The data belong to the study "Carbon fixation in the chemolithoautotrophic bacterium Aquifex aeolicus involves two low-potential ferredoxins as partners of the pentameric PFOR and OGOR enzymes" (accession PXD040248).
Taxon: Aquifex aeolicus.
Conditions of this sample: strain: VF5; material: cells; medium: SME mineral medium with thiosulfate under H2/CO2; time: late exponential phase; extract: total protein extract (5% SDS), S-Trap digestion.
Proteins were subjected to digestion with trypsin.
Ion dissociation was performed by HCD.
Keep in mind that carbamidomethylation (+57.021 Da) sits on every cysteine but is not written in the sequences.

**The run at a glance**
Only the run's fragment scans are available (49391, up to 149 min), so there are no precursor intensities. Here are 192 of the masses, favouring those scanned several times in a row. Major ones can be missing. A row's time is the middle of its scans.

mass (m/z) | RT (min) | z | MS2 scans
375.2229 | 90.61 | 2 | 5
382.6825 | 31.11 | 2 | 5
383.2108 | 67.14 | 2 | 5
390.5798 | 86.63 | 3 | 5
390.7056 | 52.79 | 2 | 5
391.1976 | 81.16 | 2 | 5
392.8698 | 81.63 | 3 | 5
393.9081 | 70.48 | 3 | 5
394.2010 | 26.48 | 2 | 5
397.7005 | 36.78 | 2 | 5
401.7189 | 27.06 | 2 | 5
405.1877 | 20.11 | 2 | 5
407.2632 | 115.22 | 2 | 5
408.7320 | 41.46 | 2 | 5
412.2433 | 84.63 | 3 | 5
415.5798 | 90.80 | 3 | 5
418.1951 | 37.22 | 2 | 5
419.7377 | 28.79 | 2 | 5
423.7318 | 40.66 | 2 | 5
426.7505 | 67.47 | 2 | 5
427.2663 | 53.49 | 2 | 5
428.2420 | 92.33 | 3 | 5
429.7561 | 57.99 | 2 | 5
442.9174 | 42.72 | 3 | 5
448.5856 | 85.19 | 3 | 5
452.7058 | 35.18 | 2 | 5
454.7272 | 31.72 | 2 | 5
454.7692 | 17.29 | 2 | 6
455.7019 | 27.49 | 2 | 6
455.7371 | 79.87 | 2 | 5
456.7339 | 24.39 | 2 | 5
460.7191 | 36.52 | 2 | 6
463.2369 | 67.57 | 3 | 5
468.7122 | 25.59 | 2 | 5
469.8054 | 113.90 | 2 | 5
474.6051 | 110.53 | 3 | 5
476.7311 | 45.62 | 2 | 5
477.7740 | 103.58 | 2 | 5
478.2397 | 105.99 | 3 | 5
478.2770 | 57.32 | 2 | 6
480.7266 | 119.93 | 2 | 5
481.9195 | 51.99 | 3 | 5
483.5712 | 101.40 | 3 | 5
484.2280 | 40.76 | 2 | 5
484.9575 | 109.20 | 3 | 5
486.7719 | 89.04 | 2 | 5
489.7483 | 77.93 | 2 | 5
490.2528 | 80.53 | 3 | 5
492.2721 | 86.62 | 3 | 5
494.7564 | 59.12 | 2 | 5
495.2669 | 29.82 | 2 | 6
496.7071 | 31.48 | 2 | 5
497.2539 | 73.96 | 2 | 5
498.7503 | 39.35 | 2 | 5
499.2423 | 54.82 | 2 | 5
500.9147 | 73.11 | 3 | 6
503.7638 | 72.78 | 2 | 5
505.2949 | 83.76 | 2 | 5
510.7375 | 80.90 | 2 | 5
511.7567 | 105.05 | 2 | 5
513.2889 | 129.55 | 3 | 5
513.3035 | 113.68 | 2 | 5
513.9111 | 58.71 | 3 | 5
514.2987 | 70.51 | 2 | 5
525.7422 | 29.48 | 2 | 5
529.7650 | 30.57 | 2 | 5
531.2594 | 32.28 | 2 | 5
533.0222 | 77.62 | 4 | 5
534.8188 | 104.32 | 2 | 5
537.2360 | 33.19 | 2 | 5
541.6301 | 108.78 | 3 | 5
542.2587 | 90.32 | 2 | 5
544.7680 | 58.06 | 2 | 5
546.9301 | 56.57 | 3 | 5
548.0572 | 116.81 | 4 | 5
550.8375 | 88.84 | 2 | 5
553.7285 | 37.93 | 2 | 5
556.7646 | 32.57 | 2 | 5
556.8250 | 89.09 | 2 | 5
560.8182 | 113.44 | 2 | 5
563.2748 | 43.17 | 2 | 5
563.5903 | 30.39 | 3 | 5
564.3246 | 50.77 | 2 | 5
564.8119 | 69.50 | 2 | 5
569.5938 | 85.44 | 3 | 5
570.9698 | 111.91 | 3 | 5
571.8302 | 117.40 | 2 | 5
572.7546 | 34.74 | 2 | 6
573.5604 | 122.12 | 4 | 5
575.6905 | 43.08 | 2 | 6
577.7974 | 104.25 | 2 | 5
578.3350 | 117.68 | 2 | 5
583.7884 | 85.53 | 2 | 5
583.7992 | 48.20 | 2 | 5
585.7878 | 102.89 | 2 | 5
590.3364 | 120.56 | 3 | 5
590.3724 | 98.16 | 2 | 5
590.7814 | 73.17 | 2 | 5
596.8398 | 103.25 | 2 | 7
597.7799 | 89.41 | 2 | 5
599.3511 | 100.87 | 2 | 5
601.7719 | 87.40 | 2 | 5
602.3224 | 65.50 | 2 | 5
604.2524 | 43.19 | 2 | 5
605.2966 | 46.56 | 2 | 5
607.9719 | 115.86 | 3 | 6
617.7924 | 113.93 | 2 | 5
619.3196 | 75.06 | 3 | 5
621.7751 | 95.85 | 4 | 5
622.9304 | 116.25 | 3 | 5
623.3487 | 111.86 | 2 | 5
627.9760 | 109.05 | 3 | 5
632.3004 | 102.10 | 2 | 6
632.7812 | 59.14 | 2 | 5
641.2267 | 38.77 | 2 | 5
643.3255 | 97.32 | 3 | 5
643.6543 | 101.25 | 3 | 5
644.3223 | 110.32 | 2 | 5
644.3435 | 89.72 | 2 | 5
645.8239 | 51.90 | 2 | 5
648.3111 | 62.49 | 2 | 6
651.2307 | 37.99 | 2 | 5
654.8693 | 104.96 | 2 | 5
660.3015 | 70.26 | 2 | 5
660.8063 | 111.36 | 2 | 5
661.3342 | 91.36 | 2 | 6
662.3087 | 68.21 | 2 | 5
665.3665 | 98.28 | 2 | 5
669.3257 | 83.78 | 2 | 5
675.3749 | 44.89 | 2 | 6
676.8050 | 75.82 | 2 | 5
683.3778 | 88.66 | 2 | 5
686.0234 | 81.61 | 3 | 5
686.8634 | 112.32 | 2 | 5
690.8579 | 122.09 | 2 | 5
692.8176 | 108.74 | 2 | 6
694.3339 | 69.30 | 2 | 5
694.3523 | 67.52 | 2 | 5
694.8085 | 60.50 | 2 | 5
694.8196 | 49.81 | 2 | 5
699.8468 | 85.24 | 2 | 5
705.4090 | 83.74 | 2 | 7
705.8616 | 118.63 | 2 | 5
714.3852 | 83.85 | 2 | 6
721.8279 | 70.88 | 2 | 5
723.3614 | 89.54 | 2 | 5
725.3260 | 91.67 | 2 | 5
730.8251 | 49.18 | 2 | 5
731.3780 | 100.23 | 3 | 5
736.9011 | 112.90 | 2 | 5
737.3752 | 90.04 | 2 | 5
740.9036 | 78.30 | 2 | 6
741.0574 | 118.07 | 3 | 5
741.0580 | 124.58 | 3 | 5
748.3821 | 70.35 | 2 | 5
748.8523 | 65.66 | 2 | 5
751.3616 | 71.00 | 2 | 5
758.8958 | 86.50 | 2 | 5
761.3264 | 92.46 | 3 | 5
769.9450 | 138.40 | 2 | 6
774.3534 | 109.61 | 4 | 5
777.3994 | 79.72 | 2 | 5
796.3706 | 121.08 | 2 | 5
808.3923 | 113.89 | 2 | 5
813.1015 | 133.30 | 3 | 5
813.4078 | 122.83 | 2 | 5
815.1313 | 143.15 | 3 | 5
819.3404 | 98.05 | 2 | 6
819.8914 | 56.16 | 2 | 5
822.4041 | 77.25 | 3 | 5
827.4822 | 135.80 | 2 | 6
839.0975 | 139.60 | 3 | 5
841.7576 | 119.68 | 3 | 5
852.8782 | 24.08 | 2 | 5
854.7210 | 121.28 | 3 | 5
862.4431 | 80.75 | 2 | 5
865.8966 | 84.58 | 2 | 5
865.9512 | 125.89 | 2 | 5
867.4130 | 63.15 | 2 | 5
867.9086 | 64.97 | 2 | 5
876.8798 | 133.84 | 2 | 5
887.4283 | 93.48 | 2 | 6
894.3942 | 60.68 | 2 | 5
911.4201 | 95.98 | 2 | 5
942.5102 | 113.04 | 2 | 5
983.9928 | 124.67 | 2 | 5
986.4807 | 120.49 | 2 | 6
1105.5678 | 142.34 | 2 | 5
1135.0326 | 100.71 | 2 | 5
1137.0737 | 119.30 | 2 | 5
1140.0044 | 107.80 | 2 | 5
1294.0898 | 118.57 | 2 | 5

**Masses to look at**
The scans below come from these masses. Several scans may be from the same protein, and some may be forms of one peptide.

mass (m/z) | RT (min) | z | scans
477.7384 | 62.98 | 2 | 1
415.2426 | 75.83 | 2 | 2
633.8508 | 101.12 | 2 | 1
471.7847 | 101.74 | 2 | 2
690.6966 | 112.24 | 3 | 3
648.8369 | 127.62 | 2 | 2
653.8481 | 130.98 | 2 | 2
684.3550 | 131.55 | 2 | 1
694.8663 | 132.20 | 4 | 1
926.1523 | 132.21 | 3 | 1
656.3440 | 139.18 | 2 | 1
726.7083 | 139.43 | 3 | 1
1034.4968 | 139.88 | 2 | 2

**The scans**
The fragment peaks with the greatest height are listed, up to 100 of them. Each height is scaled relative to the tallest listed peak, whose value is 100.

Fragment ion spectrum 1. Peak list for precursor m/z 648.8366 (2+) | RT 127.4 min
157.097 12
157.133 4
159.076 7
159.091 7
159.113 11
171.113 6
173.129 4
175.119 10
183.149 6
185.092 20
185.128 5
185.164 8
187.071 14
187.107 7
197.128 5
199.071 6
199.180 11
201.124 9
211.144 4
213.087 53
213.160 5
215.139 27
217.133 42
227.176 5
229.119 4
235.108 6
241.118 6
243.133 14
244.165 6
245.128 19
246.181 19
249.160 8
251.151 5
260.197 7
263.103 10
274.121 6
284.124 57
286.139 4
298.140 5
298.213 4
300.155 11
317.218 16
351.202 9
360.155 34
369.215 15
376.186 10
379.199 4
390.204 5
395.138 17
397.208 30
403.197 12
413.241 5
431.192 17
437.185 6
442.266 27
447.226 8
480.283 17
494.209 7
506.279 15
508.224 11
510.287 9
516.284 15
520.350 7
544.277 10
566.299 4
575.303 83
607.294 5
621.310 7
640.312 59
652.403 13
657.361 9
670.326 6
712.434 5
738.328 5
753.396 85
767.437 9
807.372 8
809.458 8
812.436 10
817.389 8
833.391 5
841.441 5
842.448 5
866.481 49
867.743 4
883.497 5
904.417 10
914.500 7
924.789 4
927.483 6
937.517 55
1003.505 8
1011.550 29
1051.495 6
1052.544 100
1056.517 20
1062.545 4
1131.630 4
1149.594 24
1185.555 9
Best candidate: FPDALICYAVK (confidence 0.99)
Fragment annotation: 246.181 (y_2) | 317.218 (y_3) | 480.283 (y_4) | 640.312 (y_5) | 753.396 (y_6) | 866.481 (y_7) | 937.517 (y_8) | 1052.544 (y_9) | 1149.594 (y_10) | 575.303 (y_10 2+) | 245.128 (b_2) | 360.155 (b_3) | 431.192 (b_4) | 544.277 (b_5) | 657.361 (b_6) | 817.389 (b_7) | 1051.495 (b_9) | 566.299 (y_10-H2O 2+) | 217.133 (a_2) | 403.197 (a_4) | 516.284 (a_5) | 157.133 (AL-CO internal) | 159.076 (DA-CO internal) | 171.113 (AV internal) | 185.092 (PD-CO internal) | 185.128 (AL internal) | 187.071 (DA internal) | 199.180 (LI-CO internal) | 213.087 (PD internal) | 227.176 (LI internal) | 235.108 (YA internal) | 274.121 (IC internal) | 284.124 (PDA internal) | 298.213 (ALI internal) | 300.155 (DAL internal) | 395.138 (CYA internal) | 397.208 (PDAL internal) | 413.241 (DALI internal) | 437.185 (ICY internal) | 494.209 (CYAV internal) | 508.224 (ICYA internal) | 670.326 (PDALIC internal)

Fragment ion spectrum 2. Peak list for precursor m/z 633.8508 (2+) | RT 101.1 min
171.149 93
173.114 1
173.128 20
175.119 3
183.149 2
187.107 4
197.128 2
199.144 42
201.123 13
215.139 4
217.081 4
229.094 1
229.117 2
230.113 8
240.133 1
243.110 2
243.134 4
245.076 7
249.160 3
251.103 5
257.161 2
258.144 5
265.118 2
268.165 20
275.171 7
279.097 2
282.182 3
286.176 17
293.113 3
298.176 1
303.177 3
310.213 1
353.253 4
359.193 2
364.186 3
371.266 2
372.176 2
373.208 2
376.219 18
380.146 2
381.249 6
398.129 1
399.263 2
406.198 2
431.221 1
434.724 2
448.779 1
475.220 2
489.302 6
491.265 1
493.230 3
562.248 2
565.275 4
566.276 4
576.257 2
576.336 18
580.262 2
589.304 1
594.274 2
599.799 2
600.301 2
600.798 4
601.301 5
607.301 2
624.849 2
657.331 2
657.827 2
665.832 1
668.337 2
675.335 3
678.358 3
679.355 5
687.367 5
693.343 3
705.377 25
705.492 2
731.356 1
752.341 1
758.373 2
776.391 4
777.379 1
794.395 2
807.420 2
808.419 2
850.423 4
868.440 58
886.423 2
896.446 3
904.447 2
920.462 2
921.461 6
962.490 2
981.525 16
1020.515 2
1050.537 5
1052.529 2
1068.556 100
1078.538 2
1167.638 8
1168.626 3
Best candidate: VVSLYESLTQK (confidence 0.99)
Fragment annotation: 275.171 (y_2) | 376.219 (y_3) | 489.302 (y_4) | 576.336 (y_5) | 705.377 (y_6) | 868.440 (y_7) | 434.724 (y_7 2+) | 981.525 (y_8) | 491.265 (y_8 2+) | 1068.556 (y_9) | 199.144 (b_2) | 286.176 (b_3) | 399.263 (b_4) | 257.161 (y_2-H2O) | 258.144 (y_2-NH3) | 359.193 (y_3-NH3) | 687.367 (y_6-H2O) | 850.423 (y_7-H2O) | 1050.537 (y_9-H2O) | 268.165 (b_3-H2O) | 381.249 (b_4-H2O) | 171.149 (a_2) | 371.266 (a_4) | 624.849 (p-H2O 2+) | 173.128 (SL-CO internal) | 187.107 (VS internal) | 197.128 (LT-H2O internal) | 201.123 (SL internal) | 215.139 (LT internal) | 217.081 (ES internal) | 230.113 (TQ internal) | 265.118 (YE-CO internal) | 293.113 (YE internal) | 364.186 (SLY internal) | 380.146 (YES internal) | 406.198 (LYE internal) | 493.230 (SLYE internal)
Apparently also in the isolation window: DEVNQLFDGAR/2 at m/z 632.30, with 175.119 (y_1) | 245.076 (b_2) | 303.177 (y_3) | 565.275 (y_5) | 678.358 (y_6) | 920.462 (y_8)

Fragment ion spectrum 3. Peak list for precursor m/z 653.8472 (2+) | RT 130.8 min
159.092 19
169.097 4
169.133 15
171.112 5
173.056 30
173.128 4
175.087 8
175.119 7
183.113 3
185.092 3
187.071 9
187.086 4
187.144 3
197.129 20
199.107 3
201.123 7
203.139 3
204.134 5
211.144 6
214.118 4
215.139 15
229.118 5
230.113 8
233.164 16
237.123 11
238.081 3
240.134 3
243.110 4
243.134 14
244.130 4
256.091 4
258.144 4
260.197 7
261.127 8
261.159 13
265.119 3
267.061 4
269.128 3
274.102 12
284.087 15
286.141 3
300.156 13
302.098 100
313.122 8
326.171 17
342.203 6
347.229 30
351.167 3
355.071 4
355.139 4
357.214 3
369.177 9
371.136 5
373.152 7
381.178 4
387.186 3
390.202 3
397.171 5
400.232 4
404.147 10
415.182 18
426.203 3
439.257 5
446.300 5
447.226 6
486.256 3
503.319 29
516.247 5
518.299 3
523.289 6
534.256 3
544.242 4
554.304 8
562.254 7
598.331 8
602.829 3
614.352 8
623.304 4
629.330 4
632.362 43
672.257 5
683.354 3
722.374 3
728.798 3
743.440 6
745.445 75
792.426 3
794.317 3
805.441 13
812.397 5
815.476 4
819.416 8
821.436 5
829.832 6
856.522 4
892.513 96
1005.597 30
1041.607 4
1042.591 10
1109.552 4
Best candidate: DGELFIEGVSLK (confidence 0.99)
Fragment annotation: 260.197 (y_2) | 347.229 (y_3) | 446.300 (y_4) | 503.319 (y_5) | 632.362 (y_6) | 745.445 (y_7) | 892.513 (y_8) | 1005.597 (y_9) | 173.056 (b_2) | 302.098 (b_3) | 415.182 (b_4) | 562.254 (b_5) | 614.352 (y_6-H2O) | 284.087 (b_3-H2O) | 397.171 (b_4-H2O) | 544.242 (b_5-H2O) | 274.102 (a_3) | 387.186 (a_4) | 534.256 (a_5) | 173.128 (SL-CO internal) | 183.113 (SL-H2O internal) | 187.071 (GE internal) | 201.123 (SL internal) | 215.139 (EL-CO internal) | 233.164 (LF-CO internal) | 243.134 (EL internal) | 244.130 (GVS internal) | 261.159 (LF internal) | 286.141 (EGV internal) | 300.156 (GEL internal) | 357.214 (GVSL internal) | 390.202 (ELF internal) | 447.226 (GELF internal)

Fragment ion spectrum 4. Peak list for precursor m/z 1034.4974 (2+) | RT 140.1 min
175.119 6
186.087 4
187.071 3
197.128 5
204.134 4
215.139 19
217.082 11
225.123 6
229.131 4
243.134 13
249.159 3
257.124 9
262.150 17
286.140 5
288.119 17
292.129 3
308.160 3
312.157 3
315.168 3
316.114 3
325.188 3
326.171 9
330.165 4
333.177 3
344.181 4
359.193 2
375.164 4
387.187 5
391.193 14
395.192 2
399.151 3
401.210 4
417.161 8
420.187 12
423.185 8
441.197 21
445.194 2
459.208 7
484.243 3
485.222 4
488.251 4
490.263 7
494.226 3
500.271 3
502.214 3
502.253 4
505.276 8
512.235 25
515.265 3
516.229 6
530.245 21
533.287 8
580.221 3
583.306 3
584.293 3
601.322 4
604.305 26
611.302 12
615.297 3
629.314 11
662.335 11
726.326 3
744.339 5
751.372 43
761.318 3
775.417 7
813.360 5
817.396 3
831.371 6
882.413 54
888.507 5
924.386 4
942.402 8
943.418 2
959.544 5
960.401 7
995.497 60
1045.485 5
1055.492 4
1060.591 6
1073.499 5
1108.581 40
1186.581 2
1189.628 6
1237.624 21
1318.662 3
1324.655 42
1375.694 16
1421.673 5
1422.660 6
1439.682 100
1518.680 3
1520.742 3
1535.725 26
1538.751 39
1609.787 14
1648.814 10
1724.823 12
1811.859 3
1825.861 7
Best candidate: ELTDAVDSEILMFNVESR (confidence 0.99)
Fragment annotation: 175.119 (y_1) | 262.150 (y_2) | 391.193 (y_3) | 490.263 (y_4) | 604.305 (y_5) | 751.372 (y_6) | 882.413 (y_7) | 995.497 (y_8) | 1108.581 (y_9) | 1237.624 (y_10) | 1324.655 (y_11) | 1439.682 (y_12) | 1538.751 (y_13) | 1609.787 (y_14) | 1724.823 (y_15) | 1825.861 (y_16) | 243.134 (b_2) | 344.181 (b_3) | 459.208 (b_4) | 530.245 (b_5) | 629.314 (b_6) | 744.339 (b_7) | 831.371 (b_8) | 1073.499 (b_10) | 1186.581 (b_11) | 1421.673 (y_12-H2O) | 1422.660 (y_12-NH3) | 1520.742 (y_13-H2O) | 225.123 (b_2-H2O) | 326.171 (b_3-H2O) | 441.197 (b_4-H2O) | 512.235 (b_5-H2O) | 611.302 (b_6-H2O) | 726.326 (b_7-H2O) | 813.360 (b_8-H2O) | 942.402 (b_9-H2O) | 1055.492 (b_10-H2O) | 215.139 (a_2) | 502.253 (a_5) | 601.322 (a_6) | 187.071 (DA internal) | 217.082 (TD internal) | 286.140 (DAV internal) | 288.119 (TDA internal) | 312.157 (LTD-H2O internal) | 330.165 (LTD internal) | 387.187 (TDAV internal) | 445.194 (DSEI internal)
Apparently also in the isolation window: GAGAYICGEETALIESLEGK/2 at m/z 1034.50, with 186.087 (b_3) | 204.134 (y_2) | 257.124 (b_4) | 333.177 (y_3) | 420.187 (b_5) | 662.335 (y_6) | 775.417 (y_7) | 888.507 (y_8) | 959.544 (y_9) | 1060.591 (y_10) | 1189.628 (y_11) | 1375.694 (y_13) | 1535.725 (y_14) | 1648.814 (y_15)

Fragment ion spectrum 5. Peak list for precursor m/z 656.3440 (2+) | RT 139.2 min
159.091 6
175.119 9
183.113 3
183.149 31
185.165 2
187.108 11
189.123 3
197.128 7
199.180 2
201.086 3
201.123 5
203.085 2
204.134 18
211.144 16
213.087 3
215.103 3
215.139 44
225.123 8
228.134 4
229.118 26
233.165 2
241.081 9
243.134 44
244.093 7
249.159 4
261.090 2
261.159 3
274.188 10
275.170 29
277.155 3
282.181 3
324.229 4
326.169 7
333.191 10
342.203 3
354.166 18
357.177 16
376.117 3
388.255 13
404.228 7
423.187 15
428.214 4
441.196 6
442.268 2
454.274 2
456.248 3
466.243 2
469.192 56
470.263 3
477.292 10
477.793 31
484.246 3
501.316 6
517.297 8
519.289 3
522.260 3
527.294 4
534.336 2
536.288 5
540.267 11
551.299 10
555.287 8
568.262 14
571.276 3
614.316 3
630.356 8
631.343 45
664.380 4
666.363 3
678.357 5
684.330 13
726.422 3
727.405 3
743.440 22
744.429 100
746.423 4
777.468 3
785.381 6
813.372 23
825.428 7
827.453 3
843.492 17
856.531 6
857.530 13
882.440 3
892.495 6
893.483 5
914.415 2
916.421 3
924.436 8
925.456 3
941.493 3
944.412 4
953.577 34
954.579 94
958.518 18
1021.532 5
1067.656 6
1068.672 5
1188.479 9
Best candidate: (pyro)-QELDVLNEIAGK (confidence 0.99)
Fragment annotation: 204.134 (y_2) | 275.170 (y_3) | 388.255 (y_4) | 517.297 (y_5) | 631.343 (y_6) | 744.429 (y_7) | 843.492 (y_8) | 958.518 (y_9) | 241.081 (b_2) | 354.166 (b_3) | 469.192 (b_4) | 568.262 (b_5) | 924.436 (b_8) | 187.108 (y_2-NH3) | 614.316 (y_6-NH3) | 727.405 (y_7-NH3) | 941.493 (y_9-NH3) | 213.087 (a_2) | 326.169 (a_3) | 441.196 (a_4) | 540.267 (a_5) | 357.177 (LNE internal) | 428.214 (NEIA internal) | 456.248 (VLNE internal) | 470.263 (LNEI internal)
Apparently also in the isolation window: REPTAEEMEDLLFAWK/3 at m/z 655.65, with 333.191 (y_2) | 404.228 (y_3) | 551.299 (y_4) | 555.287 (b_5) | 664.380 (y_5) | 684.330 (b_6) | 777.468 (y_6) | 813.372 (b_7) | 892.495 (y_7) | 944.412 (b_8) | 1021.532 (y_8) | 1188.479 (b_10)

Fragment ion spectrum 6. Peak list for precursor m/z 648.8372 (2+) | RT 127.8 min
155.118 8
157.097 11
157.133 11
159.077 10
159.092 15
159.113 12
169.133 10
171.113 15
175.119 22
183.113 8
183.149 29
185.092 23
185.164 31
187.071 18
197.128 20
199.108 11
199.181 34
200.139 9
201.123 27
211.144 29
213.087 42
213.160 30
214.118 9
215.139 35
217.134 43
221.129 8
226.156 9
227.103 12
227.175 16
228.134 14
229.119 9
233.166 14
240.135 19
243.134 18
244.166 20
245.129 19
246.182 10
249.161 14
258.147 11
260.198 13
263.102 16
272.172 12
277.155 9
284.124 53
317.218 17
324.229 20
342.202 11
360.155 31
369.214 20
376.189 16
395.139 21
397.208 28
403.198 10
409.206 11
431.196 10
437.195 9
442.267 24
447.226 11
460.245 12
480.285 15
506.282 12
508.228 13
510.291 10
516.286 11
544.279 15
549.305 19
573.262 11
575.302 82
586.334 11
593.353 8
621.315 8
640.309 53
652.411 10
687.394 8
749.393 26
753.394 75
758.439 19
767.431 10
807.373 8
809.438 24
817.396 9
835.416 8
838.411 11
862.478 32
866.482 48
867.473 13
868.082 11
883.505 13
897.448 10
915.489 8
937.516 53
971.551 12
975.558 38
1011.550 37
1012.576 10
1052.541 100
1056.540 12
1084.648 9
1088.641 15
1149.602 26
The same precursor as scan 1 and at about the same time. Recurring here: that scan's y_4, y_5, y_6, y_7, y_8, y_9, y_10 and y_10 2+.
Best candidate: FPDALICYAVK (confidence 0.99)
Fragment annotation: 246.182 (y_2) | 317.218 (y_3) | 480.285 (y_4) | 640.309 (y_5) | 753.394 (y_6) | 866.482 (y_7) | 937.516 (y_8) | 1052.541 (y_9) | 1149.602 (y_10) | 575.302 (y_10 2+) | 245.129 (b_2) | 360.155 (b_3) | 431.196 (b_4) | 544.279 (b_5) | 817.396 (b_7) | 217.134 (a_2) | 403.198 (a_4) | 516.286 (a_5) | 284.124 (PDA internal) | 395.139 (CYA internal) | 397.208 (PDAL internal) | 510.291 (PDALI internal)

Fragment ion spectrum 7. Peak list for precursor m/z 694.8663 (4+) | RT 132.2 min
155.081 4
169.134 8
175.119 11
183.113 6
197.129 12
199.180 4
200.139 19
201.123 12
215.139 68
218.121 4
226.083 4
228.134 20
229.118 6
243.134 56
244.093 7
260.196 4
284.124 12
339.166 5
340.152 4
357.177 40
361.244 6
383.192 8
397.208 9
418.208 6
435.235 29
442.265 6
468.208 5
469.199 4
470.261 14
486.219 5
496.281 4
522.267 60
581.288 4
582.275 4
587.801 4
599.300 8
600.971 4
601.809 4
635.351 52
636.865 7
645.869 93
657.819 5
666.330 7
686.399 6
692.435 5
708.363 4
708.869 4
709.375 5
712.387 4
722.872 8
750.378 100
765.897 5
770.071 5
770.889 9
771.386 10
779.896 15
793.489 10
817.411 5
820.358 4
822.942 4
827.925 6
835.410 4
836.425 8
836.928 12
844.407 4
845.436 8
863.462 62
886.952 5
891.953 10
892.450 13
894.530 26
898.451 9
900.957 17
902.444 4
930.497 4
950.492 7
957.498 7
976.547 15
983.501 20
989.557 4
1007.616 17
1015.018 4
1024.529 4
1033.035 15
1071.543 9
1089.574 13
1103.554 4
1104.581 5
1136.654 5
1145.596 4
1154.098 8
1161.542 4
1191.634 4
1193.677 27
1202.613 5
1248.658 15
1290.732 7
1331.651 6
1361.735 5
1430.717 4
Best candidate: LENLEIVGIHCHIGSQILDISPYR (confidence 0.99)
Fragment annotation: 175.119 (y_1) | 435.235 (y_3) | 218.121 (y_3 2+) | 522.267 (y_4) | 635.351 (y_5) | 750.378 (y_6) | 863.462 (y_7) | 976.547 (y_8) | 1191.634 (y_10) | 1248.658 (y_11) | 1361.735 (y_12) | 898.451 (y_15 2+) | 983.501 (y_17 2+) | 1033.035 (y_18 2+) | 1089.574 (y_19 2+) | 1154.098 (y_20 2+) | 845.436 (y_22 3+) | 243.134 (b_2) | 357.177 (b_3) | 470.261 (b_4) | 599.300 (b_5) | 712.387 (b_6) | 708.363 (b_12 2+) | 836.928 (b_15 2+) | 900.957 (b_16 2+) | 600.971 (b_16 3+) | 957.498 (b_17 2+) | 418.208 (y_3-NH3) | 1024.529 (y_18-NH3 2+) | 1145.596 (y_20-NH3 2+) | 339.166 (b_3-H2O) | 340.152 (b_3-NH3) | 581.288 (b_5-H2O) | 582.275 (b_5-NH3) | 827.925 (b_15-H2O 2+) | 891.953 (b_16-H2O 2+) | 892.450 (b_16-NH3 2+) | 215.139 (a_2) | 442.265 (a_4) | 183.113 (IS-H2O internal) | 200.139 (NL-CO internal) | 201.123 (IS internal) | 226.083 (EN-H2O internal) | 228.134 (NL internal) | 229.118 (LD internal) | 244.093 (EN internal) | 486.219 (ENLE internal) | 708.869 (b_12 2+ isotope) | 709.375 (b_12 2+ 2nd isotope)

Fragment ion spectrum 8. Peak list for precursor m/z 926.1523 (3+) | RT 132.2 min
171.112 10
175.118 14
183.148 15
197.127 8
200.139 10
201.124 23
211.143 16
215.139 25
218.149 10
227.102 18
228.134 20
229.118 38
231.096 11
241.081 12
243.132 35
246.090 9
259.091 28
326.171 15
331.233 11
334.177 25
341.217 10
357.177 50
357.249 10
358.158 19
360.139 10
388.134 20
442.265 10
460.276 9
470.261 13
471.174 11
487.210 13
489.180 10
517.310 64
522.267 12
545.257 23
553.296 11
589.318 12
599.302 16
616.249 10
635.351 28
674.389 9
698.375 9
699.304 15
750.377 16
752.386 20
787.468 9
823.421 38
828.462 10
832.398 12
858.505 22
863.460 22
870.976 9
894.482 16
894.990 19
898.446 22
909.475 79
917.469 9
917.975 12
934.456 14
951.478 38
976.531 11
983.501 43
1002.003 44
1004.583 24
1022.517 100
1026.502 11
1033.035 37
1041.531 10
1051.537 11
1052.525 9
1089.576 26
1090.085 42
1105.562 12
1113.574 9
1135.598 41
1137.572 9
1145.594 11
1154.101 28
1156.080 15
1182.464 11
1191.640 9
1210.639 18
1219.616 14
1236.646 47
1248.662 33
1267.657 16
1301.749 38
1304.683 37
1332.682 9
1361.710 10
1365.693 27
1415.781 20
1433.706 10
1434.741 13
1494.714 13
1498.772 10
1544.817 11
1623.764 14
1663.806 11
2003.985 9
Same neutral mass as scan 7, in a different charge state and at about the same time. Recurring here: scan 7's y_8, y_10, y_11, y_15 2+, y_17 2+, y_18 2+, y_19 2+ and y_20 2+.
Best candidate: LENLEIVGIHCHIGSQILDISPYR (confidence 0.99)
Fragment annotation: 175.118 (y_1) | 522.267 (y_4) | 635.351 (y_5) | 750.377 (y_6) | 863.460 (y_7) | 976.531 (y_8) | 1191.640 (y_10) | 1248.662 (y_11) | 898.446 (y_15 2+) | 983.501 (y_17 2+) | 1033.035 (y_18 2+) | 1089.576 (y_19 2+) | 1154.101 (y_20 2+) | 1210.639 (y_21 2+) | 1267.657 (y_22 2+) | 243.132 (b_2) | 357.177 (b_3) | 470.261 (b_4) | 599.302 (b_5) | 1145.594 (y_20-NH3 2+) | 215.139 (a_2) | 442.265 (a_4) | 1090.085 (y_19 2+ isotope)
Apparently also in the isolation window: VEEEETLAQAYEELAK/2 at m/z 926.44, with 218.149 (y_2) | 229.118 (b_2) | 331.233 (y_3) | 358.158 (b_3) | 460.276 (y_4) | 589.318 (y_5) | 616.249 (b_5) | 752.386 (y_6) | 823.421 (y_7) | 951.478 (y_8) | 1022.517 (y_9) | 1135.598 (y_10) | 1236.646 (y_11) | 1365.693 (y_12) | 1623.764 (y_14)

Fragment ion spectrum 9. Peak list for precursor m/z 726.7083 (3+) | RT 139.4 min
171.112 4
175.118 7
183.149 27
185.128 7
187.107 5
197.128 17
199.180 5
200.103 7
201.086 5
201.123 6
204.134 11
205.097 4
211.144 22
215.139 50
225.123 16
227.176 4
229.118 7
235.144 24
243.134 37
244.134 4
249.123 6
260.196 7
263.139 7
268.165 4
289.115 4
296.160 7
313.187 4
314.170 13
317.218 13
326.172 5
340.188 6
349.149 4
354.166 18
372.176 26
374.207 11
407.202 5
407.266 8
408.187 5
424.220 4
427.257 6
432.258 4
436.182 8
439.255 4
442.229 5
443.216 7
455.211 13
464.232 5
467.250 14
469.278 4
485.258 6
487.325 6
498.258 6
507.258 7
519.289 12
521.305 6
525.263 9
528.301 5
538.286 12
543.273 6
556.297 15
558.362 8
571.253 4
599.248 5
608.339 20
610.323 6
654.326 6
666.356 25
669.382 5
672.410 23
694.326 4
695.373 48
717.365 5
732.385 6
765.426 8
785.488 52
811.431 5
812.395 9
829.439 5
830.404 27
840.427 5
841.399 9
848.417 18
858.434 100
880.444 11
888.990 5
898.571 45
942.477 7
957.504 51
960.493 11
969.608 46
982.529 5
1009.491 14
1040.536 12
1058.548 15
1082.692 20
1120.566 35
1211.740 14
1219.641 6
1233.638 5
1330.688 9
Best candidate: ELAQTFGTPLYVYSSNFIK (confidence 0.99)
Fragment annotation: 260.196 (y_2) | 407.266 (y_3) | 204.134 (y_3 2+) | 521.305 (y_4) | 608.339 (y_5) | 695.373 (y_6) | 858.434 (y_7) | 957.504 (y_8) | 1120.566 (y_9) | 1233.638 (y_10) | 1330.688 (y_11) | 243.134 (b_2) | 314.170 (b_3) | 442.229 (b_4) | 543.273 (b_5) | 848.417 (b_8) | 1058.548 (b_10) | 840.427 (y_7-H2O) | 841.399 (y_7-NH3) | 225.123 (b_2-H2O) | 296.160 (b_3-H2O) | 424.220 (b_4-H2O) | 525.263 (b_5-H2O) | 830.404 (b_8-H2O) | 1040.536 (b_10-H2O) | 215.139 (a_2) | 183.149 (PL-CO internal) | 185.128 (LA internal) | 200.103 (AQ internal) | 205.097 (FG internal) | 211.144 (PL internal) | 235.144 (YV-CO internal) | 249.123 (TF internal) | 263.139 (YV internal) | 289.115 (SSN internal) | 313.187 (LAQ internal) | 349.149 (SNF internal) | 374.207 (PLY internal) | 436.182 (SSNF internal)
Apparently also in the isolation window: ELELAILNAGILGK/2 at m/z 727.44, with 317.218 (y_3) | 372.176 (b_3) | 485.258 (b_4) | 487.325 (y_5) | 556.297 (b_5) | 558.362 (y_6) | 669.382 (b_6) | 785.488 (y_8) | 898.571 (y_9) | 969.608 (y_10) | 1082.692 (y_11) | 1211.740 (y_12)

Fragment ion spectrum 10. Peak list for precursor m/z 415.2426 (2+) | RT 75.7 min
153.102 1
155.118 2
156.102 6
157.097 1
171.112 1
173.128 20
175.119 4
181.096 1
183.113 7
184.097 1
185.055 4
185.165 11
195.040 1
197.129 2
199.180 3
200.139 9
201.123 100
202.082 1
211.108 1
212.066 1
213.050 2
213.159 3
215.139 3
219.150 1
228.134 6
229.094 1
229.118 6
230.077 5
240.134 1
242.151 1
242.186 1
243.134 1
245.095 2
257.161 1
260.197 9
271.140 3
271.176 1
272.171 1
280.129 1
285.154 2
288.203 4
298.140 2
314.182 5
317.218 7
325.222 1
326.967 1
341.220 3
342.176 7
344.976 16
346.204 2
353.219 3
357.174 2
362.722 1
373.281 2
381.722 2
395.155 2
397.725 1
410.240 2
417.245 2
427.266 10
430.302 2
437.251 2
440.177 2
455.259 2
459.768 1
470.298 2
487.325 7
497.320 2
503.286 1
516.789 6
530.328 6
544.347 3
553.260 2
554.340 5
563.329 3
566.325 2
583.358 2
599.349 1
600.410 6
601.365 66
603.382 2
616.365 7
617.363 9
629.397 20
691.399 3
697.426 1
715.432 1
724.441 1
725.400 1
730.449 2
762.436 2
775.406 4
Best candidate: DIGGGLGIK (confidence 0.50); or DNLNLLK (confidence 0.45)
Fragment annotation (top candidate): 260.197 (y_2) | 317.218 (y_3) | 430.302 (y_4) | 487.325 (y_5) | 544.347 (y_6) | 601.365 (y_7) | 229.118 (b_2) | 242.186 (y_2-H2O) | 470.298 (y_5-NH3) | 697.426 (y_8-NH3) | 211.108 (b_2-H2O) | 201.123 (a_2) | 171.112 (IG internal) | 228.134 (IGG internal) | 285.154 (IGGG internal) | 341.220 (GLGI internal)

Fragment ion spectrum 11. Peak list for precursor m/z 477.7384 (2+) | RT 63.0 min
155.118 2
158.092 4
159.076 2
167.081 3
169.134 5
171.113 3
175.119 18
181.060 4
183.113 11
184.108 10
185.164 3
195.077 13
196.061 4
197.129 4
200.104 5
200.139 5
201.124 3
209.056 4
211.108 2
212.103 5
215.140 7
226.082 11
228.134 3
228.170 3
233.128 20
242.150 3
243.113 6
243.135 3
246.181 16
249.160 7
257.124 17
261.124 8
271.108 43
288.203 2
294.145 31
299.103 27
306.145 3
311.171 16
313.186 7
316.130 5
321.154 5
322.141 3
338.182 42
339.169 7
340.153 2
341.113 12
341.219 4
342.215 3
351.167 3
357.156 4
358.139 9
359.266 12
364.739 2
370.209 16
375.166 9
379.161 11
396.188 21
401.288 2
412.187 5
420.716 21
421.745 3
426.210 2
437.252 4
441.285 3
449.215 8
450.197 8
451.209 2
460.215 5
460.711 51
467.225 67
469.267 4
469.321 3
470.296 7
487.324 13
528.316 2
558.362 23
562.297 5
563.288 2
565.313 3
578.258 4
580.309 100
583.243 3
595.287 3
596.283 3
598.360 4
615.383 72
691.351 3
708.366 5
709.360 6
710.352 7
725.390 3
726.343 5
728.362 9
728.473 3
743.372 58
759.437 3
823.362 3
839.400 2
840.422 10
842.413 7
Best candidate: NPYLEYR (confidence 0.99)
Fragment annotation: 175.119 (y_1) | 338.182 (y_2) | 467.225 (y_3) | 580.309 (y_4) | 743.372 (y_5) | 840.422 (y_6) | 420.716 (y_6 2+) | 212.103 (b_2) | 375.166 (b_3) | 158.092 (y_1-NH3) | 321.154 (y_2-NH3) | 449.215 (y_3-H2O) | 450.197 (y_3-NH3) | 562.297 (y_4-H2O) | 563.288 (y_4-NH3) | 726.343 (y_5-NH3) | 195.077 (b_2-NH3) | 357.156 (b_3-H2O) | 358.139 (b_3-NH3) | 184.108 (a_2)

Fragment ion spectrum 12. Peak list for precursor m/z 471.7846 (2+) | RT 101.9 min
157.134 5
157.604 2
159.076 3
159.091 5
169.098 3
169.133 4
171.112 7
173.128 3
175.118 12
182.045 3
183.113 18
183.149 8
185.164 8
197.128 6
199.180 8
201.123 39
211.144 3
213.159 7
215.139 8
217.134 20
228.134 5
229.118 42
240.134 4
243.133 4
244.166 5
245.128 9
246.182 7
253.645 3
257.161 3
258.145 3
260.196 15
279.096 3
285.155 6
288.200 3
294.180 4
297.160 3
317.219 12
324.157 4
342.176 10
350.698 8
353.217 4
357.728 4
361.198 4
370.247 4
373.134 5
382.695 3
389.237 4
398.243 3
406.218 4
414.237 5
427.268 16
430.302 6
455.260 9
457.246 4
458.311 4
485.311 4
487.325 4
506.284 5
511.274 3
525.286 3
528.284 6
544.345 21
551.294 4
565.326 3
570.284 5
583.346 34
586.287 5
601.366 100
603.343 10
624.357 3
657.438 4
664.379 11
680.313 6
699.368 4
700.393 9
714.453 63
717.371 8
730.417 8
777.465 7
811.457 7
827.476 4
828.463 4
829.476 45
Best candidate: LDIGGGLGIK (confidence 0.99)
Fragment annotation: 260.196 (y_2) | 317.219 (y_3) | 430.302 (y_4) | 487.325 (y_5) | 244.166 (y_5 2+) | 544.345 (y_6) | 601.366 (y_7) | 714.453 (y_8) | 357.728 (y_8 2+) | 829.476 (y_9) | 229.118 (b_2) | 201.123 (a_2) | 171.112 (IG internal) | 228.134 (IGG internal) | 285.155 (IGGG internal)

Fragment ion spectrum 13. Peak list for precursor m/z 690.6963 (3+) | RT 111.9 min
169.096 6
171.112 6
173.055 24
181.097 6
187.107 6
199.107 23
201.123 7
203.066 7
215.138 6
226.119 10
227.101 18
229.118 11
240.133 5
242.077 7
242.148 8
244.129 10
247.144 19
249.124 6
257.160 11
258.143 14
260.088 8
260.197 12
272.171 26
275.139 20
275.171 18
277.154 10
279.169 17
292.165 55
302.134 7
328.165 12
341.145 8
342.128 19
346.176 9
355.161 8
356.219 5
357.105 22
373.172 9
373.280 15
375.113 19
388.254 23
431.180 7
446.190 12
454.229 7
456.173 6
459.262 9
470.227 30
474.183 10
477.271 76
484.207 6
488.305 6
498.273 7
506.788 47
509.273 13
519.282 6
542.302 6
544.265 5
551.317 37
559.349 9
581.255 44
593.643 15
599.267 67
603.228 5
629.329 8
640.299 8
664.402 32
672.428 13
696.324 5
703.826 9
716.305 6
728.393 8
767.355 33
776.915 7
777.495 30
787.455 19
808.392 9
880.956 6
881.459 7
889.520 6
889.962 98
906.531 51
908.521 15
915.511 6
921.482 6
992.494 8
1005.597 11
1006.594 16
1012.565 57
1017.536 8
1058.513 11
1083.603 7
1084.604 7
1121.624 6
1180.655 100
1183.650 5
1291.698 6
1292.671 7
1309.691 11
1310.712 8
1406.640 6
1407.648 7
Best candidate: YKPEDKEPAPQDLADLLK (confidence 0.99)
Fragment annotation: 260.197 (y_2) | 373.280 (y_3) | 488.305 (y_4) | 559.349 (y_5) | 672.428 (y_6) | 787.455 (y_7) | 915.511 (y_8) | 1012.565 (y_9) | 506.788 (y_9 2+) | 1083.603 (y_10) | 542.302 (y_10 2+) | 1180.655 (y_11) | 1309.691 (y_12) | 776.915 (y_14 2+) | 889.962 (y_16 2+) | 593.643 (y_16 3+) | 292.165 (b_2) | 1058.513 (b_9) | 498.273 (y_9-NH3 2+) | 1291.698 (y_12-H2O) | 1292.671 (y_12-NH3) | 880.956 (y_16-H2O 2+) | 275.139 (b_2-NH3) | 341.145 (PQD internal) | 342.128 (PED internal) | 355.161 (EDK-H2O internal) | 373.172 (EDK internal) | 454.229 (PQDL internal) | 470.227 (KPED internal) | 599.267 (PEDKE internal) | 881.459 (y_16-H2O 2+ isotope) | 1084.604 (y_10 isotope)
Apparently also in the isolation window: GDSDVEILYLQK/2 at m/z 690.36, with 173.055 (b_2) | 260.088 (b_3) | 275.171 (y_2) | 375.113 (b_4) | 388.254 (y_3) | 474.183 (b_5) | 551.317 (y_4) | 603.228 (b_6) | 664.402 (y_5) | 716.305 (b_7) | 906.531 (y_7) | 1005.597 (y_8)

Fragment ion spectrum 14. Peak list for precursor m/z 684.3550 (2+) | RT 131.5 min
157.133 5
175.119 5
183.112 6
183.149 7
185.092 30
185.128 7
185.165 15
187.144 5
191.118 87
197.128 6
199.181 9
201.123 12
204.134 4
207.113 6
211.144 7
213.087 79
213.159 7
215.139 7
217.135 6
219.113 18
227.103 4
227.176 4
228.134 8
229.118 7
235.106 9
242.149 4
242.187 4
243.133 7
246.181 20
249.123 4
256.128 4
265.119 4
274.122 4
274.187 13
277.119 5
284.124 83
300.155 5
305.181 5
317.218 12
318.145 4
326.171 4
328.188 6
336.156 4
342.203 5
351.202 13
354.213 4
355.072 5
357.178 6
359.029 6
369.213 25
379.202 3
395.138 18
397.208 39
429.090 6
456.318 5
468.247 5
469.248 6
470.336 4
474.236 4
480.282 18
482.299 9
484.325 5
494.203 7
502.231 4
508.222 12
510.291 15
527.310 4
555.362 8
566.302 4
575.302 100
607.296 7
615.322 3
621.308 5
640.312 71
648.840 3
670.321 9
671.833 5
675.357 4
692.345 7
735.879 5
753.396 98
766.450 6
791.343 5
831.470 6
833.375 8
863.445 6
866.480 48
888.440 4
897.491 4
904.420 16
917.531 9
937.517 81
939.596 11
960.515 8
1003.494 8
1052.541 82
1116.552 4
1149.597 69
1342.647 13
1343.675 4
Relative to scan 6, the neutral mass is about 71.04 Da heavier. The peaks in common include that scan's y_4, y_5, y_6, y_7, y_8, y_9, y_10 and y_10 2+. Moved by the same mass: scan 6's b_4 to 502.231 (b_5 here).
Best candidate: AFPDALICYAVK (confidence 0.99)
Fragment annotation: 246.181 (y_2) | 317.218 (y_3) | 480.282 (y_4) | 640.312 (y_5) | 753.396 (y_6) | 866.480 (y_7) | 937.517 (y_8) | 1052.541 (y_9) | 1149.597 (y_10) | 575.302 (y_10 2+) | 648.840 (y_11 2+) | 219.113 (b_2) | 502.231 (b_5) | 566.302 (y_10-H2O 2+) | 191.118 (a_2) | 474.236 (a_5) | 675.357 (p-H2O 2+) | 157.133 (AL-CO internal) | 185.092 (PD-CO internal) | 185.128 (AL internal) | 199.181 (LI-CO internal) | 207.113 (YA-CO internal) | 213.087 (PD internal) | 227.176 (LI internal) | 235.106 (YA internal) | 274.122 (IC internal) | 284.124 (PDA internal) | 300.155 (DAL internal) | 395.138 (CYA internal) | 397.208 (PDAL internal) | 508.222 (ICYA internal) | 510.291 (PDALI internal) | 670.321 (PDALIC internal)

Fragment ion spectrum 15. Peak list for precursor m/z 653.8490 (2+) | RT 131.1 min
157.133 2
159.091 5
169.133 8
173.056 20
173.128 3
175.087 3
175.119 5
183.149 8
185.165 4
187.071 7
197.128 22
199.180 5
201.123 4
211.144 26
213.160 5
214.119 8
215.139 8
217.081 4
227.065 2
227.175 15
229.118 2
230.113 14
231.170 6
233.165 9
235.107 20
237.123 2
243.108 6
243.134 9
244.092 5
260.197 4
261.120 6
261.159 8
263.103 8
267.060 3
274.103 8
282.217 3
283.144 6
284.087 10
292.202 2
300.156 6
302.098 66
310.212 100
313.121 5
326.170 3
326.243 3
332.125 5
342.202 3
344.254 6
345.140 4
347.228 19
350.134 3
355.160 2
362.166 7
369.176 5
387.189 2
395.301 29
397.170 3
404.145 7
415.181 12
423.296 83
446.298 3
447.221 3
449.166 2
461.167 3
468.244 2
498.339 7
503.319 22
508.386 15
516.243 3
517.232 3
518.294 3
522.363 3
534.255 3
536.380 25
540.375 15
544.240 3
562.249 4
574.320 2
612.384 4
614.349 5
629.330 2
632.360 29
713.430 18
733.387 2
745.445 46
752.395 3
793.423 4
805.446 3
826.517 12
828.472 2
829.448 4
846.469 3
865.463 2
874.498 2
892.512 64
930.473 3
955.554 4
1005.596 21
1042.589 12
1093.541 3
Same precursor as scan 3 and at about the same time. The peaks in common include that scan's y_2, y_3, y_4, y_5, y_6, y_7, y_8 and y_9.
Best candidate: DGELFIEGVSLK (confidence 0.99)
Fragment annotation: 260.197 (y_2) | 347.228 (y_3) | 446.298 (y_4) | 503.319 (y_5) | 632.360 (y_6) | 745.445 (y_7) | 892.512 (y_8) | 1005.596 (y_9) | 173.056 (b_2) | 302.098 (b_3) | 415.181 (b_4) | 562.249 (b_5) | 614.349 (y_6-H2O) | 874.498 (y_8-H2O) | 284.087 (b_3-H2O) | 397.170 (b_4-H2O) | 544.240 (b_5-H2O) | 274.103 (a_3) | 387.189 (a_4) | 534.255 (a_5) | 300.156 (GEL internal) | 447.221 (GELF internal)

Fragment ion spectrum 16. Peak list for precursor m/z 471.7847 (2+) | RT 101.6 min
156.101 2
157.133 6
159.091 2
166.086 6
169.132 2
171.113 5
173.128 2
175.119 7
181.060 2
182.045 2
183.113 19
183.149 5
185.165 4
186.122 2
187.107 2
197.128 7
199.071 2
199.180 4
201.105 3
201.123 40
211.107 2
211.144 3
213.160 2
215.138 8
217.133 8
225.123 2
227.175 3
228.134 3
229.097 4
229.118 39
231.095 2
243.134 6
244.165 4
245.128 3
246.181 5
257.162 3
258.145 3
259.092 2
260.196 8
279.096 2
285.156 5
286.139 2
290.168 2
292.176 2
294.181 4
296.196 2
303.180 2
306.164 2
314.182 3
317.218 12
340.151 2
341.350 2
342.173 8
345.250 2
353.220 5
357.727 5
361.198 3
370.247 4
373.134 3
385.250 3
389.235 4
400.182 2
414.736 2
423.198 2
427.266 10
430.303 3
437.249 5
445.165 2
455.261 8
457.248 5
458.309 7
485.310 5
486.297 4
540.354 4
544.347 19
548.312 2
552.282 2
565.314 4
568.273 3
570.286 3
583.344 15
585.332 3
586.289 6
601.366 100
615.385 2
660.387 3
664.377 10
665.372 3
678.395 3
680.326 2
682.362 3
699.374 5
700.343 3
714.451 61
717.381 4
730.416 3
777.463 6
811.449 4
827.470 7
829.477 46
Same precursor as scan 12 and at about the same time. Recurring here: scan 12's y_3, y_4, y_5 2+, y_6, y_7, y_8, y_8 2+ and y_9.
Best candidate: LDIGGGLGIK (confidence 0.99)
Fragment annotation: 260.196 (y_2) | 317.218 (y_3) | 430.303 (y_4) | 244.165 (y_5 2+) | 544.347 (y_6) | 601.366 (y_7) | 714.451 (y_8) | 357.727 (y_8 2+) | 829.477 (y_9) | 229.118 (b_2) | 211.107 (b_2-H2O) | 201.123 (a_2) | 171.113 (IG internal) | 228.134 (IGG internal) | 285.156 (IGGG internal) | 286.139 (DIG internal)

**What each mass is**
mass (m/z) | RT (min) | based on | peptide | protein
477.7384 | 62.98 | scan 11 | NPYLEYR | lysA
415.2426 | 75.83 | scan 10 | DIGGGLGIK (uncertain) | lysA, if the peptide is right
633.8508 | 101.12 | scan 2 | VVSLYESLTQK | lysA
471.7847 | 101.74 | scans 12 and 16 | LDIGGGLGIK | lysA
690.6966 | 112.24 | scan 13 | YKPEDKEPAPQDLADLLK | lysA
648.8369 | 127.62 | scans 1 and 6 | FPDALICYAVK | lysA
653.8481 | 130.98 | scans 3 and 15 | DGELFIEGVSLK | lysA
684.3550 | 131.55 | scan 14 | AFPDALICYAVK | lysA
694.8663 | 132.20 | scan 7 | LENLEIVGIHCHIGSQILDISPYR | lysA
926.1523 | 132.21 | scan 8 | LENLEIVGIHCHIGSQILDISPYR | lysA
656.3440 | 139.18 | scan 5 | (pyro)-QELDVLNEIAGK | lysA
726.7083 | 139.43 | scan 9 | ELAQTFGTPLYVYSSNFIK | lysA
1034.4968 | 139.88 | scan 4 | ELTDAVDSEILMFNVESR | lysA

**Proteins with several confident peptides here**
- Scans 1, 2, 3, 4, 5, 6, 7, 8, 9, 11, 12, 13, 14, 15 and 16: 11 peptides of Diaminopimelate decarboxylase (lysA, O67262). These scans cover residues 8-45, 54-65, 115-144, 193-216, 222-232 and 239-266 of its 420 residues. Scan 10 may belong here too.